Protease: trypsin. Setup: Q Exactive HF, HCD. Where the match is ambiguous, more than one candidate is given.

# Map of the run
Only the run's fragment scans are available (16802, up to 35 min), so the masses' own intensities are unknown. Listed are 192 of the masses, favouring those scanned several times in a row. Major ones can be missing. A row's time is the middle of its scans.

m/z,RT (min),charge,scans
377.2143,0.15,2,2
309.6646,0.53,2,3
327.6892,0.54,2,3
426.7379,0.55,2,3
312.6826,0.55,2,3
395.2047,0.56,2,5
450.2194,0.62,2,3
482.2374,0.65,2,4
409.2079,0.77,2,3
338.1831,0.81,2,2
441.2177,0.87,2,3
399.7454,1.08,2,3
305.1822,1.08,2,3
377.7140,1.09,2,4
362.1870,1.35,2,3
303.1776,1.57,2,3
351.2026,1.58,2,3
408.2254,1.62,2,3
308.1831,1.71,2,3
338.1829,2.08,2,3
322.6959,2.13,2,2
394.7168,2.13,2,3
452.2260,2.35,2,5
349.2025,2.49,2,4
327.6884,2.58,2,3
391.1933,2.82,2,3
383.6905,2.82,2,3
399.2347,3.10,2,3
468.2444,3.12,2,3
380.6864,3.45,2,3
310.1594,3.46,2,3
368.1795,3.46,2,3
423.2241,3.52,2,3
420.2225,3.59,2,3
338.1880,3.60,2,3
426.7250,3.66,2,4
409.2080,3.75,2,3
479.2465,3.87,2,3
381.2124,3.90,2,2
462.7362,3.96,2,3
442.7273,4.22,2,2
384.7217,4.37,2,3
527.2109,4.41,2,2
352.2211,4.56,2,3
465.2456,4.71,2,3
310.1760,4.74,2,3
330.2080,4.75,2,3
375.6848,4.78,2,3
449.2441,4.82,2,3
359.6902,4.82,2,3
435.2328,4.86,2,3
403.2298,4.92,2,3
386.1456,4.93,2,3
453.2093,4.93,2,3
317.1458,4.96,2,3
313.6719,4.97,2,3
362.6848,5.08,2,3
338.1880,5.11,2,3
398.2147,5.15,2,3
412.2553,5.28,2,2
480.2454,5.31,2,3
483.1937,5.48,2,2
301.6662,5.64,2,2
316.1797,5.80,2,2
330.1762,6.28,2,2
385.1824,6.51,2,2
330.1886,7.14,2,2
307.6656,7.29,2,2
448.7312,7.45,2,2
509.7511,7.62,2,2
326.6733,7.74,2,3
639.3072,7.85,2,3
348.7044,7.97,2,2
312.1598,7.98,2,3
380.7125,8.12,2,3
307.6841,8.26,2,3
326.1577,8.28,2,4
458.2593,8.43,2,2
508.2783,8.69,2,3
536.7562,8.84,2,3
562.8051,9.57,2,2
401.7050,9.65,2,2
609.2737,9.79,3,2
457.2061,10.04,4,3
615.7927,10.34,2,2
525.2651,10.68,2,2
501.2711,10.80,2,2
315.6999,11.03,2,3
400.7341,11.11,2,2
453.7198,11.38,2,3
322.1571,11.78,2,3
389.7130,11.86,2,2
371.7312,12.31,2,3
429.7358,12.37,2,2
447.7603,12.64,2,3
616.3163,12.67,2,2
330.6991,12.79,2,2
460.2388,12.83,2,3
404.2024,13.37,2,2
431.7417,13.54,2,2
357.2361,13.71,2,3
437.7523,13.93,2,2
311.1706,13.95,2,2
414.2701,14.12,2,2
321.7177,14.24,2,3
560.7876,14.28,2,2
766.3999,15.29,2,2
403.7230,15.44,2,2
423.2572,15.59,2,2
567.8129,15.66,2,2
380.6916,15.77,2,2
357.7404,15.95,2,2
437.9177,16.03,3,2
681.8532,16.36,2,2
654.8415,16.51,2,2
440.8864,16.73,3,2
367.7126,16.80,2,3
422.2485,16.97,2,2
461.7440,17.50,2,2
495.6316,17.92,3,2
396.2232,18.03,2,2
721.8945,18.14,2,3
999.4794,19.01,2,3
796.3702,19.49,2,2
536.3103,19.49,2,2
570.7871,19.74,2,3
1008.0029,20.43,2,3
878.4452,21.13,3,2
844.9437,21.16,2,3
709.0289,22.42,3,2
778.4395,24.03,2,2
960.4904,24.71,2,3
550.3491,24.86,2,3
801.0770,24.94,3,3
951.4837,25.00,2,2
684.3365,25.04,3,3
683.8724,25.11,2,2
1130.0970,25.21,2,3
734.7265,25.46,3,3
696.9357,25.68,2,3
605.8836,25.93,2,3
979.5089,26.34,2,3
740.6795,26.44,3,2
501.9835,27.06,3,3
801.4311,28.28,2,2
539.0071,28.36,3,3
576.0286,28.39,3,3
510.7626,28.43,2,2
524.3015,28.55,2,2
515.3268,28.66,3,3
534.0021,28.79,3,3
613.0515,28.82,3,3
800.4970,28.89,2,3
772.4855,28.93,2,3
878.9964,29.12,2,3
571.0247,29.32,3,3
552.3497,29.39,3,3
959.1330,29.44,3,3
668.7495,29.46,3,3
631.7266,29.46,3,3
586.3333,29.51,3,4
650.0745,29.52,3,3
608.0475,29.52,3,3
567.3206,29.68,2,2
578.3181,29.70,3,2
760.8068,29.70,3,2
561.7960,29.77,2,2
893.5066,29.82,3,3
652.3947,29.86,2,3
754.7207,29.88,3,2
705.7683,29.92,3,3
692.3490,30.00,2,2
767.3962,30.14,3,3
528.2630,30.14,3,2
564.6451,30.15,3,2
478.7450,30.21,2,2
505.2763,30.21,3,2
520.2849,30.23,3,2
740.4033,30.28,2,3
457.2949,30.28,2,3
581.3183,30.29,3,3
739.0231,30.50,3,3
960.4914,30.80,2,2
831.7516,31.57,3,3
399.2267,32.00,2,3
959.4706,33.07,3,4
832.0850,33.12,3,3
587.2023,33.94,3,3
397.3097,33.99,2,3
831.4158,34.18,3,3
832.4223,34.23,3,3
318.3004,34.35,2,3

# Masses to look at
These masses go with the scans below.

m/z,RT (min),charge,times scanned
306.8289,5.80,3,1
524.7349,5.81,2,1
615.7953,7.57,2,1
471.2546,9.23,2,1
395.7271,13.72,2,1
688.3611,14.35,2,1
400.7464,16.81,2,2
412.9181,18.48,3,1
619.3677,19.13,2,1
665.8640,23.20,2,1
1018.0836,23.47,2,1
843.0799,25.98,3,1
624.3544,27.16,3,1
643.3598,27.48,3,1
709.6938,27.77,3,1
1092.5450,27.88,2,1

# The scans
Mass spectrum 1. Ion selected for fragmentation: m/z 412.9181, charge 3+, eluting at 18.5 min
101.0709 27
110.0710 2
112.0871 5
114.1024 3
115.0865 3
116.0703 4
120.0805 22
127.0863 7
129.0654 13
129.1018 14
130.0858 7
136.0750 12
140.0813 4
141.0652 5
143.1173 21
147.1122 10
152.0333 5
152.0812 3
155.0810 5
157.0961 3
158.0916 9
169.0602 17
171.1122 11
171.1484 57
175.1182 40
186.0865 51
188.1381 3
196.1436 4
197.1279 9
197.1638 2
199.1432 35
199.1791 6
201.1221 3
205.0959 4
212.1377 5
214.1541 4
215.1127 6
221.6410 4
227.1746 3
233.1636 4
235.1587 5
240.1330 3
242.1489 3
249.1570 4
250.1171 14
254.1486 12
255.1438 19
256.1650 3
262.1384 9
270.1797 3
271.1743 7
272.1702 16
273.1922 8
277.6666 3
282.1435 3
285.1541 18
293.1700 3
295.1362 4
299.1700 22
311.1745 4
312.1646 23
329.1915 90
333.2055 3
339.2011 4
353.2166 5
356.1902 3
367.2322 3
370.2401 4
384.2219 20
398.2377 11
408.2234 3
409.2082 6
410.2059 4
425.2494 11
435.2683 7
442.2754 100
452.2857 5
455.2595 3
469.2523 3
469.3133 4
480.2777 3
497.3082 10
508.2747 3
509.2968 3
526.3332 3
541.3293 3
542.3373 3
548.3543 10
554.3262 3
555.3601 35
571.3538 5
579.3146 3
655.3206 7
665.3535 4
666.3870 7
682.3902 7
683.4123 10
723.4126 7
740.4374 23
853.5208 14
Assigned peaks:
  175.1182 y1
  272.1702 y2
  329.1915 y3
  442.2754 y4
  221.6410 y4(2+)
  555.3601 y5
  683.4123 y6
  740.4374 y7
  853.5208 y8
  199.1432 b2
  256.1650 b3
  384.2219 b4
  497.3082 b5
  554.3262 b6
  682.3902 b7
  158.0916 y1-NH3
  255.1438 y2-NH3
  312.1646 y3-NH3
  425.2494 y4-NH3
  666.3870 y6-NH3
  723.4126 y7-NH3
  480.2777 b5-NH3
  665.3535 b7-NH3
  171.1484 a2
  469.3133 a5
  526.3332 a6
  127.0863 internal GP-CO
  129.1018 internal VG-CO
  143.1173 internal LG-CO
  155.0810 internal GP
  157.0961 internal VG
  171.1122 internal LG
  186.0865 internal GQ
  199.1791 internal IL-CO
  214.1541 internal QL-CO
  227.1746 internal IL
  242.1489 internal QL
  285.1541 internal VGQ
  299.1700 internal GQL
  356.1902 internal GQLG
  398.2377 internal VGQL
  101.0709 Q immonium
  112.0871 R-NH3 immonium
Best candidate: VVGQLGQILGPR
Est. probability: 99%

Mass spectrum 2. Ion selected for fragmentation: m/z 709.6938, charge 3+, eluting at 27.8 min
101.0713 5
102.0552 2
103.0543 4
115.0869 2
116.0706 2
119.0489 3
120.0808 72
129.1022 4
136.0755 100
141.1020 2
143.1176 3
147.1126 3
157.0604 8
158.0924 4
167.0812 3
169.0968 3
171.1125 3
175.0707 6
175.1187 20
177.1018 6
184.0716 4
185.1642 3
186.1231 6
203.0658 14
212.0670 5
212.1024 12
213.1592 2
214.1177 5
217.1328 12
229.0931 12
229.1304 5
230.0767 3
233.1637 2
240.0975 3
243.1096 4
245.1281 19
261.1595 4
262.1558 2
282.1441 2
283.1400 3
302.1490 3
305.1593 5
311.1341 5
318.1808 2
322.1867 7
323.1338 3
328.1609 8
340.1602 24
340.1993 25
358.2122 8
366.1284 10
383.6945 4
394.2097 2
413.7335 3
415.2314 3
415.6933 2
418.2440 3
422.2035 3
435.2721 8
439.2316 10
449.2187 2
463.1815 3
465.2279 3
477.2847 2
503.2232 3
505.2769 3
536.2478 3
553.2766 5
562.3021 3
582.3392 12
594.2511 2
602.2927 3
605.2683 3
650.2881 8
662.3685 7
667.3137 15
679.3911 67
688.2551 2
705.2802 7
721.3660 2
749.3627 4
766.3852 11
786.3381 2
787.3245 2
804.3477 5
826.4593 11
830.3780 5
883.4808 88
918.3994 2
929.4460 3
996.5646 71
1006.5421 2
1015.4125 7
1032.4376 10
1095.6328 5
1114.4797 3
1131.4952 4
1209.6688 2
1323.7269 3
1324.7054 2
Assigned peaks:
  175.1187 y1
  322.1867 y2
  435.2721 y3
  582.3392 y4
  679.3911 y5
  340.1993 y5(2+)
  826.4593 y6
  413.7335 y6(2+)
  883.4808 y7
  996.5646 y8
  1095.6328 y9
  1209.6688 y10
  1323.7269 y11
  662.3685 y11(2+)
  203.0658 b2
  366.1284 b3
  463.1815 b4
  705.2802 b6
  804.3477 b7
  918.3994 b8
  1032.4376 b9
  1131.4952 b10
  158.0924 y1-NH3
  305.1593 y2-NH3
  418.2440 y3-NH3
  688.2551 b6-NH3
  786.3381 b7-H2O
  787.3245 b7-NH3
  1015.4125 b9-NH3
  1114.4797 b10-NH3
  175.0707 a2
  143.1176 internal LG-CO
  171.1125 internal LG
  185.1642 internal VL-CO
  186.1231 internal VN-CO
  212.1024 internal PN
  213.1592 internal VL
  214.1177 internal VN
  217.1328 internal FP-CO
  229.0931 internal NN
  233.1637 internal FI-CO
  243.1096 internal NQ
  245.1281 internal FP
  261.1595 internal FI
  302.1490 internal GFP
  318.1808 internal LGF
  328.1609 internal VNN
  340.1602 internal PNQ
  358.2122 internal PFI
  415.2314 internal LGFP
  439.2316 internal PNQV
  449.2187 internal GFPF
  503.2232 internal YPNQ
  505.2769 internal FPFI
  667.3137 internal PNQVNN
  101.0713 Q immonium
  120.0808 F immonium
  136.0755 Y immonium
Best candidate: SDYPNQVNNVLGFPFIFR
Est. probability: 99%

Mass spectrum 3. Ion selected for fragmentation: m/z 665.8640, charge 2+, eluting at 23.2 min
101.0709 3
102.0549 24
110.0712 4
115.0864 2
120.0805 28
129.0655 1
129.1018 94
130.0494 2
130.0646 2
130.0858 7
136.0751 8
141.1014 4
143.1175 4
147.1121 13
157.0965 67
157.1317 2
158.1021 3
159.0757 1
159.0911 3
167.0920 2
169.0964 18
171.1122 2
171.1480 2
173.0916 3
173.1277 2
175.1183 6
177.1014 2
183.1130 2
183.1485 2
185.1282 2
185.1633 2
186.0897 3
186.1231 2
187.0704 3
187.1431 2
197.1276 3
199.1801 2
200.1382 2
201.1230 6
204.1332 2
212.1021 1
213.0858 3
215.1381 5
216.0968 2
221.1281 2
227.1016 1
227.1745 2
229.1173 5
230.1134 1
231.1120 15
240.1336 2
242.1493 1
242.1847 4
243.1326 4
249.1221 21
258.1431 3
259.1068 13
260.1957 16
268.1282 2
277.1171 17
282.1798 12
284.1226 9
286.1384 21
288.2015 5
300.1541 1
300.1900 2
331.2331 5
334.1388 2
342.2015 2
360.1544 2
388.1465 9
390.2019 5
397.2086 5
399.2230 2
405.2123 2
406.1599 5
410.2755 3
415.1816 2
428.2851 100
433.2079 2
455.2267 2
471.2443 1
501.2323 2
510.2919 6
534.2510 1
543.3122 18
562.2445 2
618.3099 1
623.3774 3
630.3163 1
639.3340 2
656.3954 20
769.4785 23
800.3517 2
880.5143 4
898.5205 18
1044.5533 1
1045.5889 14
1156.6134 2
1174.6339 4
Assigned peaks:
  147.1121 y1
  260.1957 y2
  331.2331 y3
  428.2851 y4
  543.3122 y5
  656.3954 y6
  769.4785 y7
  898.5205 y8
  1045.5889 y9
  1174.6339 y10
  157.0965 b2
  286.1384 b3
  433.2079 b4
  562.2445 b5
  130.0858 y1-NH3
  242.1847 y2-H2O
  410.2755 y4-H2O
  880.5143 y8-H2O
  1156.6134 y10-H2O
  268.1282 b3-H2O
  129.1018 a2
  258.1431 a3
  405.2123 a4
  534.2510 a5
  141.1014 internal PA-CO
  157.1317 internal AL-CO
  169.0964 internal PA
  185.1282 internal AL
  199.1801 internal LL-CO
  201.1230 internal VE-CO
  213.0858 internal DP
  215.1381 internal EL-CO
  227.1745 internal LL
  229.1173 internal VE
  243.1326 internal EL
  249.1221 internal EF-CO
  259.1068 internal EF-H2O
  277.1171 internal EF
  282.1798 internal PAL
  284.1226 internal DPA
  342.2015 internal LLD
  388.1465 internal EFE-H2O
  390.2019 internal FEL
  397.2086 internal LDPA
  406.1599 internal EFE
  471.2443 internal ELLD
  102.0549 E immonium
  120.0805 F immonium
  158.1021 b2 13C
Best candidate: GVEFELLDPALK
Est. probability: 99%

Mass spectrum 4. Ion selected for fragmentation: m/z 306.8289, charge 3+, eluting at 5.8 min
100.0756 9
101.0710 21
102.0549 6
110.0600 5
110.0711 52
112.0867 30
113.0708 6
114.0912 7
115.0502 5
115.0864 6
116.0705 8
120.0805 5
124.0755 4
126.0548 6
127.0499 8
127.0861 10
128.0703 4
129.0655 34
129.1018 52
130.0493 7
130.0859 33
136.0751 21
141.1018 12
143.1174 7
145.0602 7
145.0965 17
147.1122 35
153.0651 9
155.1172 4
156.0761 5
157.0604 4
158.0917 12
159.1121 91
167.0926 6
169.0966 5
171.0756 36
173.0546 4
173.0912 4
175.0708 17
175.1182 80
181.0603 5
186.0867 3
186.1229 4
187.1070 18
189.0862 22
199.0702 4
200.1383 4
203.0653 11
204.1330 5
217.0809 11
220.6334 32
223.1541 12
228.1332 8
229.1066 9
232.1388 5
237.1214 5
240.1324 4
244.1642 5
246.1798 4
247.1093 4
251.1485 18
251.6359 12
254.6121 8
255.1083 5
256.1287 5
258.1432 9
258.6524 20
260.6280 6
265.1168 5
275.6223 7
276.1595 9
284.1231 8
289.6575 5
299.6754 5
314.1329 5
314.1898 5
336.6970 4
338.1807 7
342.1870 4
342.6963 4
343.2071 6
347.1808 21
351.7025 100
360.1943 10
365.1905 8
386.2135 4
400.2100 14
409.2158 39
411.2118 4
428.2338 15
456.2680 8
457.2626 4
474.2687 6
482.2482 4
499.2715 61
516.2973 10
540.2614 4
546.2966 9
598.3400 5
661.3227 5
Assigned peaks:
  175.1182 y1
  516.2973 y4
  258.6524 y4(2+)
  351.7025 y6(2+)
  409.2158 y7(2+)
  217.0809 b2
  158.0917 y1-NH3
  314.1898 y2-NH3
  428.2338 y3-NH3
  499.2715 y4-NH3
  598.3400 y5-NH3
  299.6754 y5-NH3(2+)
  342.6963 y6-H2O(2+)
  400.2100 y7-H2O(2+)
  199.0702 b2-H2O
  189.0862 a2
  240.1324 internal SVA-H2O
  258.1432 internal SVA
  342.1870 internal ANR
  112.0867 R-NH3 immonium
Best candidate: TDSVANRR
Est. probability: 98%

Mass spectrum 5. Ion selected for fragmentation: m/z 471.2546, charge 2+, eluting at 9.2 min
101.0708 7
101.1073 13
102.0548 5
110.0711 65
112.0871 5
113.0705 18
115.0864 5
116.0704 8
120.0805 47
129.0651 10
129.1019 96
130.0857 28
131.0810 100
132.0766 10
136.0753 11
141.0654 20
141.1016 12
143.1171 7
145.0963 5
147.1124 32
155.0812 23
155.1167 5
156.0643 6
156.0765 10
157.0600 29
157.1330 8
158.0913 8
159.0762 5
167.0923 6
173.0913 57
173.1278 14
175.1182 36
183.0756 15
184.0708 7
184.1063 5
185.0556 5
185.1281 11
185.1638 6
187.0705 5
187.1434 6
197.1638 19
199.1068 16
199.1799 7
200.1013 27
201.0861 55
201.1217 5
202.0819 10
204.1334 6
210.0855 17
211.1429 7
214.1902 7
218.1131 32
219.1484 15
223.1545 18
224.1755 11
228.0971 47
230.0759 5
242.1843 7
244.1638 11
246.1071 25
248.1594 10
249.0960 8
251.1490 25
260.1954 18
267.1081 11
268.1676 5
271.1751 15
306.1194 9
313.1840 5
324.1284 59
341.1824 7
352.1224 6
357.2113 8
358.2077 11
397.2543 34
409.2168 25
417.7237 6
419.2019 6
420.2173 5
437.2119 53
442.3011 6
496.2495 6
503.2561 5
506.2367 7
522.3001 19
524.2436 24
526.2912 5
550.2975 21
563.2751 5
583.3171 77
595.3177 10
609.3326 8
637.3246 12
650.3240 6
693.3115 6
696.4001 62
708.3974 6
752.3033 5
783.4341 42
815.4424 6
Assigned peaks:
  147.1124 y1
  260.1954 y2
  397.2543 y3
  526.2912 y4
  583.3171 y5
  696.4001 y6
  783.4341 y7
  159.0762 b1
  246.1071 b2
  129.1019 y1-H2O
  130.0857 y1-NH3
  242.1843 y2-H2O
  228.0971 b2-H2O
  341.1824 b3-H2O
  131.0810 a1
  218.1131 a2
  306.1194 internal GEH-H2O
  324.1284 internal GEH
  437.2119 internal IGEH
  101.1073 K immonium
  102.0548 E immonium
  110.0711 H immonium
Best candidate: [+57.0215]-TSIGEHIK
Est. probability: 85%
Other candidates: something else (15%)

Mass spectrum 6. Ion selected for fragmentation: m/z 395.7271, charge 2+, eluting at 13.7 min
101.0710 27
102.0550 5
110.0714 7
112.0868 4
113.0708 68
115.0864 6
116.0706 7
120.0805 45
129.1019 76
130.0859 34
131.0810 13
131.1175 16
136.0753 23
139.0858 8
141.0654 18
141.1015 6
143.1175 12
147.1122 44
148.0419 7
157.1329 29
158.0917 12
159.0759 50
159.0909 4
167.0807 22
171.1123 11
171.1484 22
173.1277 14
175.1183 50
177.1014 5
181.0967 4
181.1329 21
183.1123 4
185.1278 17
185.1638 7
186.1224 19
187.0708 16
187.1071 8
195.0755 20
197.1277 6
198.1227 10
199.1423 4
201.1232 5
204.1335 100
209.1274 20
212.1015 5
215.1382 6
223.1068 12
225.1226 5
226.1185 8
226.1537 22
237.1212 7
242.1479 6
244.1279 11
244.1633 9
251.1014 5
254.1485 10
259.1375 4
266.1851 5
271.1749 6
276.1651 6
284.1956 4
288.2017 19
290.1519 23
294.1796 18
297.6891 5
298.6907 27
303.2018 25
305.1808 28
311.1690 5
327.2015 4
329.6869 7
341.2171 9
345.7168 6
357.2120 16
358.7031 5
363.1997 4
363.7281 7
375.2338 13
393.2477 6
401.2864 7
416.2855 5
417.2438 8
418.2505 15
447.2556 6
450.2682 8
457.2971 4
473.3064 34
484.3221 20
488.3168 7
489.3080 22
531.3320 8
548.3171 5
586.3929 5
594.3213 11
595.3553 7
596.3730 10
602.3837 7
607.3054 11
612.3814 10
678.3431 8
Assigned peaks:
  147.1122 y1
  204.1335 y2
  303.2018 y3
  416.2855 y4
  473.3064 y5
  586.3929 y6
  129.1019 y1-H2O
  130.0859 y1-NH3
  186.1224 y2-H2O
  187.1071 y2-NH3
  254.1485 b2-CH4SO
  311.1690 b3-CH4SO
  290.1519 a2
  363.7281 prec-CH4SO(2+)
Best candidate: [+57.0215]-M[+15.9949]IGLVGK
Est. probability: 90%

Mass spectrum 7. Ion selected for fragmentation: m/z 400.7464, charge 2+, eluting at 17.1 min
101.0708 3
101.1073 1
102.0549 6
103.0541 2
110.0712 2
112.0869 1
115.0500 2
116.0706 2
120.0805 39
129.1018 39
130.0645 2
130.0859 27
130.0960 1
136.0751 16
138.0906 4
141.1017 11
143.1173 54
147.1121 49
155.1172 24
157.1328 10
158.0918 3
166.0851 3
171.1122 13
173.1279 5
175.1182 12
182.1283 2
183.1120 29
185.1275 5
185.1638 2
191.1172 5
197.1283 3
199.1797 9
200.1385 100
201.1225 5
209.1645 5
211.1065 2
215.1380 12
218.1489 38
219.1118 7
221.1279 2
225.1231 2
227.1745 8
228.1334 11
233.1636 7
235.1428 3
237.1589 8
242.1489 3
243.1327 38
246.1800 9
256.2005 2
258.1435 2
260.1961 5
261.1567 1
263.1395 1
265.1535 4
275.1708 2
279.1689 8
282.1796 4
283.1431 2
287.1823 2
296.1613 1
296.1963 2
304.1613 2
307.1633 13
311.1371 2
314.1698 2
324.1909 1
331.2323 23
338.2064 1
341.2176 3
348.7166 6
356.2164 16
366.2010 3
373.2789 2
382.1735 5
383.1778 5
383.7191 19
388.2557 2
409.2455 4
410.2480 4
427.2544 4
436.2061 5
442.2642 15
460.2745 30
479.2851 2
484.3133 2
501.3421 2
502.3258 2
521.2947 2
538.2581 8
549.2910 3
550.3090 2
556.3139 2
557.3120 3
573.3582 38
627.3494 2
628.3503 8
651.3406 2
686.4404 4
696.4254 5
Assigned peaks:
  147.1121 y1
  218.1489 y2
  331.2323 y3
  460.2745 y4
  573.3582 y5
  287.1823 y5(2+)
  686.4404 y6
  228.1334 b2
  341.2176 b3
  129.1018 y1-H2O
  130.0859 y1-NH3
  201.1225 y2-NH3
  442.2642 y4-H2O
  211.1065 b2-NH3
  324.1909 b3-NH3
  200.1385 a2
  296.1613 internal ELA-H2O
  314.1698 internal ELA
  338.2064 internal LLE-H2O
  356.2164 internal LLE
  427.2544 internal LELA
  101.1073 K immonium
  102.0549 E immonium
Best candidate: NLLELAK
Est. probability: 99%

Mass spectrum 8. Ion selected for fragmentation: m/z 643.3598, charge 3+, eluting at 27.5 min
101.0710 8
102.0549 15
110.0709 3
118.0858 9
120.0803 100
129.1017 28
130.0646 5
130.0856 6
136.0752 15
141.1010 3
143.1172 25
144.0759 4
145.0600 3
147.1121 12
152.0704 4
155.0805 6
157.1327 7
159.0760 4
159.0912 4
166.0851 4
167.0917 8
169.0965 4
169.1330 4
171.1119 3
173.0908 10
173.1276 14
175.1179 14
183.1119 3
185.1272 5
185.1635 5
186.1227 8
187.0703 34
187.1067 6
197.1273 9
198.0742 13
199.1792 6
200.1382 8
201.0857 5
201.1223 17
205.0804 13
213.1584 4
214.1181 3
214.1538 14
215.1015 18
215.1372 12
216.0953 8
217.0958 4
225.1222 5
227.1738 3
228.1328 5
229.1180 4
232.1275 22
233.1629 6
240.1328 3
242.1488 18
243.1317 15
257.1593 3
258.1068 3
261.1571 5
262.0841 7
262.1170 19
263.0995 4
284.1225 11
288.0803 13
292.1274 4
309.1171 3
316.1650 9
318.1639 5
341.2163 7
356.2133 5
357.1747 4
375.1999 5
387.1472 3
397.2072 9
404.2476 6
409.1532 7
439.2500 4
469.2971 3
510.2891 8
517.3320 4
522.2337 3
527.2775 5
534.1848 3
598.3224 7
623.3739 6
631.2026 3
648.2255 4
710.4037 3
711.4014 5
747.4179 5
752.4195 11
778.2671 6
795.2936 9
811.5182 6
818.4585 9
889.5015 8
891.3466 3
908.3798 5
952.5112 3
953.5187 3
Assigned peaks:
  147.1121 y1
  404.2476 y4
  517.3320 y5
  747.4179 y7
  818.4585 y8
  889.5015 y9
  171.1119 b1
  242.1488 b2
  341.2163 b3
  527.2775 b5
  598.3224 b6
  711.4014 b7
  129.1017 y1-H2O
  130.0856 y1-NH3
  143.1172 a1
  214.1538 a2
  102.0549 E immonium
Best candidate: [+57.0215]-LAVGEALTNLAATEIGSLK
Est. probability: 70%
Other candidates: something else (30%)

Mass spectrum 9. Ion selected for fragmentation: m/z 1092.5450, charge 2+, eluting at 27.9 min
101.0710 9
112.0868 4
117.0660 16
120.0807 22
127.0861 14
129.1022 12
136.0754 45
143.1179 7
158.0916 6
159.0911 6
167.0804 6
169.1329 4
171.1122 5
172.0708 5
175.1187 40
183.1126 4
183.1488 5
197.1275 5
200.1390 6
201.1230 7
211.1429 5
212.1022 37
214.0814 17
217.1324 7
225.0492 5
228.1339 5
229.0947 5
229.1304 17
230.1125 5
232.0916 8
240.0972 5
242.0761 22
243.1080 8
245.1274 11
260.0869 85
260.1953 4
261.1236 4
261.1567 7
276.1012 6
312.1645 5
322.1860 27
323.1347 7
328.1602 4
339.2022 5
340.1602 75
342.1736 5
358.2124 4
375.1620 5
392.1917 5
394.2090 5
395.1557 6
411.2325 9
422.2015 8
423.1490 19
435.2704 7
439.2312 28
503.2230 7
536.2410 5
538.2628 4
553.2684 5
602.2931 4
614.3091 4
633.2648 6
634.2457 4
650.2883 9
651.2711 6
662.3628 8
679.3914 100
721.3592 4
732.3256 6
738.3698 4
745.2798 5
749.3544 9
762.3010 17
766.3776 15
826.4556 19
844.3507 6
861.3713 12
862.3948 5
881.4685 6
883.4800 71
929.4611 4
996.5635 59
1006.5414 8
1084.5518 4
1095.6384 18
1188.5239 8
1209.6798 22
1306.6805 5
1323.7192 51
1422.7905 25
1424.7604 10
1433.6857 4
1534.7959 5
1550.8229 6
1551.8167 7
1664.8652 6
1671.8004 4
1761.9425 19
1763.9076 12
Relative to scan 2, this peptide measures about 57.02 Da heavier. The peaks in common include that scan's y5, y6, y7, y8, y9, y10, y11 and y11(2+). Moved by the same mass: scan 2's b2 to 260.0869, b3 to 423.1490, b6 to 762.3010, b7 to 861.3713, b10 to 1188.5239.
Assigned peaks:
  175.1187 y1
  322.1860 y2
  435.2704 y3
  679.3914 y5
  826.4556 y6
  883.4800 y7
  996.5635 y8
  1095.6384 y9
  1209.6798 y10
  1323.7192 y11
  662.3628 y11(2+)
  1422.7905 y12
  1761.9425 y15
  881.4685 y15(2+)
  260.0869 b2
  423.1490 b3
  634.2457 b5
  762.3010 b6
  861.3713 b7
  1188.5239 b10
  158.0916 y1-NH3
  1306.6805 y11-NH3
  242.0761 b2-H2O
  745.2798 b6-NH3
  844.3507 b7-NH3
  117.0660 a1
  232.0916 a2
  395.1557 a3
  143.1179 internal LG-CO
  171.1122 internal LG
  200.1390 internal QV-CO
  212.1022 internal PN
  217.1324 internal FP-CO
  228.1339 internal QV
  229.0947 internal NN
  243.1080 internal NQ
  245.1274 internal FP
  261.1236 internal YP
  261.1567 internal FI
  328.1602 internal VNN
  340.1602 internal PNQ
  342.1736 internal NQV
  358.2124 internal PFI
  375.1620 internal YPN
  439.2312 internal PNQV
  503.2230 internal YPNQ
  553.2684 internal PNQVN
  101.0710 Q immonium
  112.0868 R-NH3 immonium
  120.0807 F immonium
  136.0754 Y immonium
Best candidate: [+57.0215]-SDYPNQVNNVLGFPFIFR
Est. probability: 60%
Other candidates: SD[+57.0215]YPNQVNNVLGFPFIFR (10%); something else (30%)

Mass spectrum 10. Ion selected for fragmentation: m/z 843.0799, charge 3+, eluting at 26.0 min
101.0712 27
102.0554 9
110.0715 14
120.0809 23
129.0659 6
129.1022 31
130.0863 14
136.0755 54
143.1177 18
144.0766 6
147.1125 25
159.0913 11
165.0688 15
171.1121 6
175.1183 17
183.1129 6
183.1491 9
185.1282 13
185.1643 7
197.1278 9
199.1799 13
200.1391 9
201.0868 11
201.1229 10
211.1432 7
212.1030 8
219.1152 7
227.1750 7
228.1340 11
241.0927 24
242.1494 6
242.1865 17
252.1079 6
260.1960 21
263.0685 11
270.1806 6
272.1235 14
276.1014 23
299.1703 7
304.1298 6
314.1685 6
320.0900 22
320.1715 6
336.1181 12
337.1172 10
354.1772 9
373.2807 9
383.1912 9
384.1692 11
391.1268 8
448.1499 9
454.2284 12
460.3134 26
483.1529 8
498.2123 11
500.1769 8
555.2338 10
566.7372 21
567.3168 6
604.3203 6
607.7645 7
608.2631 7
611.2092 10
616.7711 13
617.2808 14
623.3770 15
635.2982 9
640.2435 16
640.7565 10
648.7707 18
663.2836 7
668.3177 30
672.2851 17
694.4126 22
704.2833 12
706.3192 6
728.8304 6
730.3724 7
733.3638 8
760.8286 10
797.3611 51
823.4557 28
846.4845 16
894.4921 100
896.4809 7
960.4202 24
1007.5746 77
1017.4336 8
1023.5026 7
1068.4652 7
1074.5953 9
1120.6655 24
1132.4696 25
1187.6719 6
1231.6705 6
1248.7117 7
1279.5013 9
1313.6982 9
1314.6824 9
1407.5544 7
Assigned peaks:
  147.1125 y1
  260.1960 y2
  373.2807 y3
  460.3134 y4
  623.3770 y5
  694.4126 y6
  823.4557 y7
  894.4921 y8
  1007.5746 y9
  1120.6655 y10
  1248.7117 y11
  384.1692 b3
  498.2123 b4
  555.2338 b5
  668.3177 b6
  797.3611 b7
  960.4202 b8
  1017.4336 b9
  1132.4696 b10
  566.7372 b10(2+)
  1279.5013 b11
  1407.5544 b12
  704.2833 b12(2+)
  760.8286 b13(2+)
  129.1022 y1-H2O
  130.0863 y1-NH3
  242.1865 y2-H2O
  183.1129 b2-CH4SO
  320.1715 b3-CH4SO
  604.3203 b6-CH4SO
  733.3638 b7-CH4SO
  219.1152 a2
  143.1177 internal GI-CO
  171.1121 internal GI
  185.1282 internal IA
  199.1799 internal LI-CO
  201.0868 internal AE
  201.1229 internal SL
  227.1750 internal LI
  242.1494 internal QL
  252.1079 internal HN
  263.0685 internal DM[+15.9949]
  272.1235 internal AEA
  276.1014 internal M[+15.9949]Q
  314.1685 internal IAE
  320.0900 internal GDM[+15.9949]
  336.1181 internal YGD
  391.1268 internal DM[+15.9949]Q
  448.1499 internal GDM[+15.9949]Q
  483.1529 internal YGDM[+15.9949]
  101.0712 Q immonium
  102.0554 E immonium
  110.0715 H immonium
  136.0755 Y immonium
Best candidate: M[+15.9949]VHNGIEYGDM[+15.9949]QLIAEAYSLLK
Est. probability: 99%

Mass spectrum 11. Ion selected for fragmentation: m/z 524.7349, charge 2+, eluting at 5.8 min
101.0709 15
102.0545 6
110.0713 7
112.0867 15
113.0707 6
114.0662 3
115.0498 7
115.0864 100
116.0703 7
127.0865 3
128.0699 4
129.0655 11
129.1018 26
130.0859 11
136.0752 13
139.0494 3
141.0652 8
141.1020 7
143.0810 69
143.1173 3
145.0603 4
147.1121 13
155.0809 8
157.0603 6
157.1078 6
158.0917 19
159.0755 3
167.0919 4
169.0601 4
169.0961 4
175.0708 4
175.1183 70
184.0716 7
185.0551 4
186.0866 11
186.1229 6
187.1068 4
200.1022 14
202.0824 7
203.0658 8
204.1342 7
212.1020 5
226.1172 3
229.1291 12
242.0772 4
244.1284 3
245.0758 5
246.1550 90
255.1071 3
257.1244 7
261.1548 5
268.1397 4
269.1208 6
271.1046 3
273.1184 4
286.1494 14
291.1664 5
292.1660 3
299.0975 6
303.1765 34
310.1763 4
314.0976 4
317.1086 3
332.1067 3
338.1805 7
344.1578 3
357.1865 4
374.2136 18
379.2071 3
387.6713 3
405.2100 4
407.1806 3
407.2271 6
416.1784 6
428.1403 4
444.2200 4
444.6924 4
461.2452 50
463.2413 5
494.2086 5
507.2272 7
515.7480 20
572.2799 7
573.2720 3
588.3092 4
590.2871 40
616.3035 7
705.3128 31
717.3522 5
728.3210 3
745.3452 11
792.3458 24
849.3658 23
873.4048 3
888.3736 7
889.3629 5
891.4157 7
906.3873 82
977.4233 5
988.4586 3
Assigned peaks:
  175.1183 y1
  303.1765 y2
  374.2136 y3
  461.2452 y4
  590.2871 y5
  705.3128 y6
  792.3458 y7
  849.3658 y8
  906.3873 y9
  977.4233 y10
  143.0810 b2
  200.1022 b3
  257.1244 b4
  344.1578 b5
  157.1078 y1-H2O
  158.0917 y1-NH3
  286.1494 y2-NH3
  357.1865 y3-NH3
  444.2200 y4-NH3
  572.2799 y5-H2O
  387.6713 y7-H2O(2+)
  416.1784 y8-H2O(2+)
  888.3736 y9-H2O
  889.3629 y9-NH3
  444.6924 y9-H2O(2+)
  115.0864 a2
  229.1291 a4
  115.0498 internal GG
  129.0655 internal AG
  141.0652 internal SA-H2O
  145.0603 internal GS
  159.0755 internal SA
  175.0708 internal SD-CO
  184.0716 internal GGS-H2O
  185.0551 internal SD-H2O
  186.0866 internal AGG
  202.0824 internal GGS
  203.0658 internal SD
  245.0758 internal DE
  273.1184 internal AGGS
  314.0976 internal SDE-H2O
  317.1086 internal GGSD
  332.1067 internal SDE
  101.0709 Q immonium
  102.0545 E immonium
  112.0867 R-NH3 immonium
Best candidate: AAGGSDESAQR
Est. probability: 99%

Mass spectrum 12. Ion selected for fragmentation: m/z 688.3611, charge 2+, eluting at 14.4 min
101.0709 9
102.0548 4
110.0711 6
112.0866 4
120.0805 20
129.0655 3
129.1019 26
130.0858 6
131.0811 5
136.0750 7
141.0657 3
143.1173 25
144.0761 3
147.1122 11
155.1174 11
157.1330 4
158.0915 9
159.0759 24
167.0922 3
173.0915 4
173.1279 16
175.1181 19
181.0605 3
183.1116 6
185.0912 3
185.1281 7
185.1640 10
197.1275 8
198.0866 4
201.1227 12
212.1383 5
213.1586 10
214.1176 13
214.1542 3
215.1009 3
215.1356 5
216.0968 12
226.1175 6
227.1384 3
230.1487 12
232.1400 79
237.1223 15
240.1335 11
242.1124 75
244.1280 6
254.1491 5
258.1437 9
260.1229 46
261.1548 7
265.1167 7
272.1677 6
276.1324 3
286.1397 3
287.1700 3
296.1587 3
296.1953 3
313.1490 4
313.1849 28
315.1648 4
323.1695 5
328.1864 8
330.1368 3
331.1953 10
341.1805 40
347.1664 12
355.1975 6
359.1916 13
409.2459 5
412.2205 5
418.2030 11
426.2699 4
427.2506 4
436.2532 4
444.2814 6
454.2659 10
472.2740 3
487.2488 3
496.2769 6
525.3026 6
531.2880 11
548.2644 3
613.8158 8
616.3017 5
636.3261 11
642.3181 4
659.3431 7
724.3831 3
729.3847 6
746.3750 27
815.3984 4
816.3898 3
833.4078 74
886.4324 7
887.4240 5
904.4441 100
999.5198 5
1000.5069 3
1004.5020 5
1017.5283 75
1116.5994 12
Assigned peaks:
  175.1181 y1
  232.1400 y2
  347.1664 y3
  418.2030 y4
  531.2880 y5
  659.3431 y6
  746.3750 y7
  833.4078 y8
  904.4441 y9
  1017.5283 y10
  1116.5994 y11
  159.0759 b2
  260.1229 b3
  359.1916 b4
  472.2740 b5
  158.0915 y1-NH3
  330.1368 y3-NH3
  642.3181 y6-NH3
  815.3984 y8-H2O
  886.4324 y9-H2O
  887.4240 y9-NH3
  999.5198 y10-H2O
  1000.5069 y10-NH3
  141.0657 b2-H2O
  242.1124 b3-H2O
  341.1805 b4-H2O
  454.2659 b5-H2O
  525.3026 b6-H2O
  131.0811 a2
  331.1953 a4
  444.2814 a5
  157.1330 internal LA-CO
  173.1279 internal TV-CO
  183.1116 internal TV-H2O
  185.1281 internal LA
  185.1640 internal VL-CO
  198.0866 internal SQ-H2O
  201.1227 internal TV
  213.1586 internal VL
  216.0968 internal SQ
  240.1335 internal GTV-H2O
  258.1437 internal GTV
  313.1849 internal QLA
  101.0709 Q immonium
  112.0866 R-NH3 immonium
Best candidate: TGTVLASSQLADGR
Est. probability: 99%

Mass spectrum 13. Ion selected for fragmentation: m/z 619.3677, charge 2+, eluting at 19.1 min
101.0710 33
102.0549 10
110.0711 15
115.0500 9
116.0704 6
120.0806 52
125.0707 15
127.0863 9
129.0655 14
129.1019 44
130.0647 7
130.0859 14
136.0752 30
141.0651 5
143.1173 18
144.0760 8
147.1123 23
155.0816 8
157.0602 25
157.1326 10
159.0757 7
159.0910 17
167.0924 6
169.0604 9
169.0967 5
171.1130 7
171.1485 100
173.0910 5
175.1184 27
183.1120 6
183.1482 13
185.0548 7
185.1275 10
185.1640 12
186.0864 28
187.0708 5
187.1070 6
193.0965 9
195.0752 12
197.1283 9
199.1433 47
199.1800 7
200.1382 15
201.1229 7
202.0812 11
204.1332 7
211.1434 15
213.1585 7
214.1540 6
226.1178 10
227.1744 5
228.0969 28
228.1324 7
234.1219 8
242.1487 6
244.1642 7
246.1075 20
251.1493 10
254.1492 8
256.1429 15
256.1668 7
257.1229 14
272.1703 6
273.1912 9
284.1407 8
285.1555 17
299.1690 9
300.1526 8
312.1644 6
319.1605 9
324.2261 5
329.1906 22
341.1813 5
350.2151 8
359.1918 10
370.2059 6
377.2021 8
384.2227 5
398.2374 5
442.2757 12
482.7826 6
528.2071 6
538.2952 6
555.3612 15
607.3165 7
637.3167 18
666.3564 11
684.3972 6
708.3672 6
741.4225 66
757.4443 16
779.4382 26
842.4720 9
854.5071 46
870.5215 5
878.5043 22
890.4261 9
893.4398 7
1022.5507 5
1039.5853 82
Compared with scan 1, the neutral mass is about 0.99 Da heavier. Shared peaks include that scan's b2, b3, b4, y1, y2, y3, y4 and y5. Moved by the same mass: scan 1's y6 to 684.3972, y7 to 741.4225, y8 to 854.5071.
Assigned peaks:
  175.1184 y1
  272.1703 y2
  329.1906 y3
  442.2757 y4
  555.3612 y5
  684.3972 y6
  741.4225 y7
  854.5071 y8
  1039.5853 y10
  199.1433 b2
  256.1668 b3
  384.2227 b4
  312.1644 y3-NH3
  1022.5507 y10-NH3
  171.1485 a2
  285.1555 internal VGQ
  299.1690 internal GQL
  300.1526 internal LGQ[+0.9840]
  398.2374 internal VGQL
  101.0710 Q immonium
Best candidate: VVGQLGQ[+0.9840]ILGPR
Est. probability: 99%

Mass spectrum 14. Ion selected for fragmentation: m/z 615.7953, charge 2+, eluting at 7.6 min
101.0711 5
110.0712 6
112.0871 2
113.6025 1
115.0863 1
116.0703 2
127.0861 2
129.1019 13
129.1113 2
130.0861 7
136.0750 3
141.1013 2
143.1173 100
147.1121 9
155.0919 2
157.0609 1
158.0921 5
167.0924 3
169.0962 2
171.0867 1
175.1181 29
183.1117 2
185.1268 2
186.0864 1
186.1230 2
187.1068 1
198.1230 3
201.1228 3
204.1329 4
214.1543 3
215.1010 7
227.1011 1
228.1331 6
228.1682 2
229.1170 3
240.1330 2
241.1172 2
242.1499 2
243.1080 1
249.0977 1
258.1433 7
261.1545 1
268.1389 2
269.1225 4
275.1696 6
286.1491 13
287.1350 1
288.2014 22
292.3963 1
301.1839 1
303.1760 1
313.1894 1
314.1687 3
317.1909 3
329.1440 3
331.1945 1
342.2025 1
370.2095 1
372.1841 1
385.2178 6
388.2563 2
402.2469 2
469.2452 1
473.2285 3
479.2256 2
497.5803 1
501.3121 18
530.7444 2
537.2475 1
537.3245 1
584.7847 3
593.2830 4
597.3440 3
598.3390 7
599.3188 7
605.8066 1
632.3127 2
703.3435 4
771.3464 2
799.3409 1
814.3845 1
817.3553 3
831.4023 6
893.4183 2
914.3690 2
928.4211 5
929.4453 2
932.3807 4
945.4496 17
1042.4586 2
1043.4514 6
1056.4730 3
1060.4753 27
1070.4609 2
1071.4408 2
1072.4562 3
Assigned peaks: -
Best candidate: unknown

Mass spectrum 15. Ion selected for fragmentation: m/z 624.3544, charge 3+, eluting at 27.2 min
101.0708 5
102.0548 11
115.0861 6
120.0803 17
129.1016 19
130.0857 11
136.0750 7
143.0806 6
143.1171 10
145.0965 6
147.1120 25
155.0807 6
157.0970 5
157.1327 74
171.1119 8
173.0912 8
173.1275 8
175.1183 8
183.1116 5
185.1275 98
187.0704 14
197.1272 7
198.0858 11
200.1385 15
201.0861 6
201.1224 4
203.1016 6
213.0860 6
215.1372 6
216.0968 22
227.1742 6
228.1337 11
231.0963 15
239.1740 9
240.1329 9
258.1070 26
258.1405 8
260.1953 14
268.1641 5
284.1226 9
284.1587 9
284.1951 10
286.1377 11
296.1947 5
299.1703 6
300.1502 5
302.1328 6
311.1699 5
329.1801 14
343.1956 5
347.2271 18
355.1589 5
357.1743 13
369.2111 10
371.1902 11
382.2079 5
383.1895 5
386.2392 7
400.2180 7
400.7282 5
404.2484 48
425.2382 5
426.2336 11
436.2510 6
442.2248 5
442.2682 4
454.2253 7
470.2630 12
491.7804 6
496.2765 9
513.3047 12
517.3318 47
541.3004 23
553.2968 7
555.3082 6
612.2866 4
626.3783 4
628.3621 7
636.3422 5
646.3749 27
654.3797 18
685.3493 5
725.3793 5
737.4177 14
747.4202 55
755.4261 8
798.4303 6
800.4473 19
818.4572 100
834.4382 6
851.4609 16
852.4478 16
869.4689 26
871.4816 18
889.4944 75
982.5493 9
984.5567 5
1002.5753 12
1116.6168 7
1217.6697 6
Assigned peaks:
  147.1120 y1
  260.1953 y2
  347.2271 y3
  404.2484 y4
  517.3318 y5
  646.3749 y6
  747.4202 y7
  818.4572 y8
  889.4944 y9
  1002.5753 y10
  1116.6168 y11
  1217.6697 y12
  185.1275 b2
  284.1951 b3
  470.2630 b5
  541.3004 b6
  654.3797 b7
  755.4261 b8
  869.4689 b9
  982.5493 b10
  129.1016 y1-H2O
  130.0857 y1-NH3
  386.2392 y4-H2O
  628.3621 y6-H2O
  800.4473 y8-H2O
  400.7282 y8-H2O(2+)
  871.4816 y9-H2O
  737.4177 b8-H2O
  851.4609 b9-H2O
  852.4478 b9-NH3
  157.1327 a2
  115.0861 internal AA-CO
  143.0806 internal AA
  143.1171 internal AV-CO
  145.0965 internal AT-CO
  155.0807 internal AT-H2O
  157.0970 internal VG
  171.1119 internal AV
  173.0912 internal AT
  173.1275 internal SL-CO
  183.1116 internal SL-H2O
  187.0704 internal GE
  197.1272 internal LT-H2O
  198.0858 internal TN-H2O
  200.1385 internal NL-CO
  201.0861 internal EA
  201.1224 internal SL
  203.1016 internal TE-CO
  213.0860 internal TE-H2O
  215.1372 internal LT
  216.0968 internal TN
  228.1337 internal NL
  231.0963 internal TE
  258.1070 internal GEA
  284.1226 internal ATE-H2O
  286.1377 internal VGE
  299.1703 internal NLA
  302.1328 internal ATE
  311.1699 internal LTN-H2O
  329.1801 internal LTN
  357.1743 internal AVGE
  371.1902 internal GEAL
  400.2180 internal ALTN
  102.0548 E immonium
Best candidate: LAVGEALTNLAATEIGSLK
Est. probability: 99%

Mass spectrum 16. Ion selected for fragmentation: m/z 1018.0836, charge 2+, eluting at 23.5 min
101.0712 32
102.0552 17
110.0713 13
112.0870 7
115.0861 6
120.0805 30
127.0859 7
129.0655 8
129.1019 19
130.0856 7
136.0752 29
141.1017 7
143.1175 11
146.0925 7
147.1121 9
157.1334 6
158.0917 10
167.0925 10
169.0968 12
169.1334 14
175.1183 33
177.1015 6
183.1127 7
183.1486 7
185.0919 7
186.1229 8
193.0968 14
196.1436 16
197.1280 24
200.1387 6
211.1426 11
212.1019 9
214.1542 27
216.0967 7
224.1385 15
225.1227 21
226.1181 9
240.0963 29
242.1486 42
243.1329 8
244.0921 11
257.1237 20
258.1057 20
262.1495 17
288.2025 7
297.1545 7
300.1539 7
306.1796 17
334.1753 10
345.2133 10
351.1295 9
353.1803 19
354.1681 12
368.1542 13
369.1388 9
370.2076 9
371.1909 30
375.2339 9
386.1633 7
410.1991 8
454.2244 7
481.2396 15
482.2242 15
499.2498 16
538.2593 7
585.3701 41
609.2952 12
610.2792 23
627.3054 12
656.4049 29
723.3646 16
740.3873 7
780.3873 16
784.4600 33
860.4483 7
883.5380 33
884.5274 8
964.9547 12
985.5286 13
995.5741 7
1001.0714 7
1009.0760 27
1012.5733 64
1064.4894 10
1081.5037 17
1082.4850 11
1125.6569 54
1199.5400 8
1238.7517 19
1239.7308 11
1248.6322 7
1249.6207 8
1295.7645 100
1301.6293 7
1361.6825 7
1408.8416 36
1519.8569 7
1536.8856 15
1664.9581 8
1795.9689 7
Assigned peaks:
  175.1183 y1
  262.1495 y2
  375.2339 y3
  585.3701 y5
  656.4049 y6
  784.4600 y7
  883.5380 y8
  1012.5733 y9
  1125.6569 y10
  1238.7517 y11
  1295.7645 y12
  1408.8416 y13
  1536.8856 y14
  1664.9581 y15
  242.1486 b2
  371.1909 b3
  499.2498 b4
  627.3054 b5
  740.3873 b6
  158.0917 y1-NH3
  1519.8569 y14-NH3
  224.1385 b2-H2O
  225.1227 b2-NH3
  353.1803 b3-H2O
  354.1681 b3-NH3
  481.2396 b4-H2O
  482.2242 b4-NH3
  609.2952 b5-H2O
  610.2792 b5-NH3
  723.3646 b6-NH3
  780.3873 b7-NH3
  101.0712 a1
  214.1542 a2
  1009.0760 prec-H2O(2+)
  141.1017 internal AP-CO
  169.0968 internal AP
  183.1486 internal PI-CO
  211.1426 internal PI
  240.0963 internal EQ-H2O
  243.1329 internal LE
  257.1237 internal QQ
  258.1057 internal EQ
  297.1545 internal QAP
  368.1542 internal EQQ-H2O
  370.2076 internal QQL
  386.1633 internal EQQ
  102.0552 E immonium
  112.0870 R-NH3 immonium
Best candidate: QLEQQLGLIEVQAPILSR
Est. probability: 99%

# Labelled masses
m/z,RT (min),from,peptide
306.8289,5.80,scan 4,TDSVANRR
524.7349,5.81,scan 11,AAGGSDESAQR
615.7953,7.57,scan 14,no label
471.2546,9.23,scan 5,[+57.0215]-TSIGEHIK
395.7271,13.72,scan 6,[+57.0215]-M[+15.9949]IGLVGK
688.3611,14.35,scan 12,TGTVLASSQLADGR
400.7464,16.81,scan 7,NLLELAK
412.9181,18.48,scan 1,VVGQLGQILGPR
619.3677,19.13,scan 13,VVGQLGQ[+0.9840]ILGPR
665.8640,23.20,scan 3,GVEFELLDPALK
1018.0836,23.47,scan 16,QLEQQLGLIEVQAPILSR
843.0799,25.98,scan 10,M[+15.9949]VHNGIEYGDM[+15.9949]QLIAEAYSLLK
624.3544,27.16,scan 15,LAVGEALTNLAATEIGSLK
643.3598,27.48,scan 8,[+57.0215]-LAVGEALTNLAATEIGSLK (uncertain)
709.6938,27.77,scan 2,SDYPNQVNNVLGFPFIFR
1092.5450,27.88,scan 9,[+57.0215]-SDYPNQVNNVLGFPFIFR (uncertain)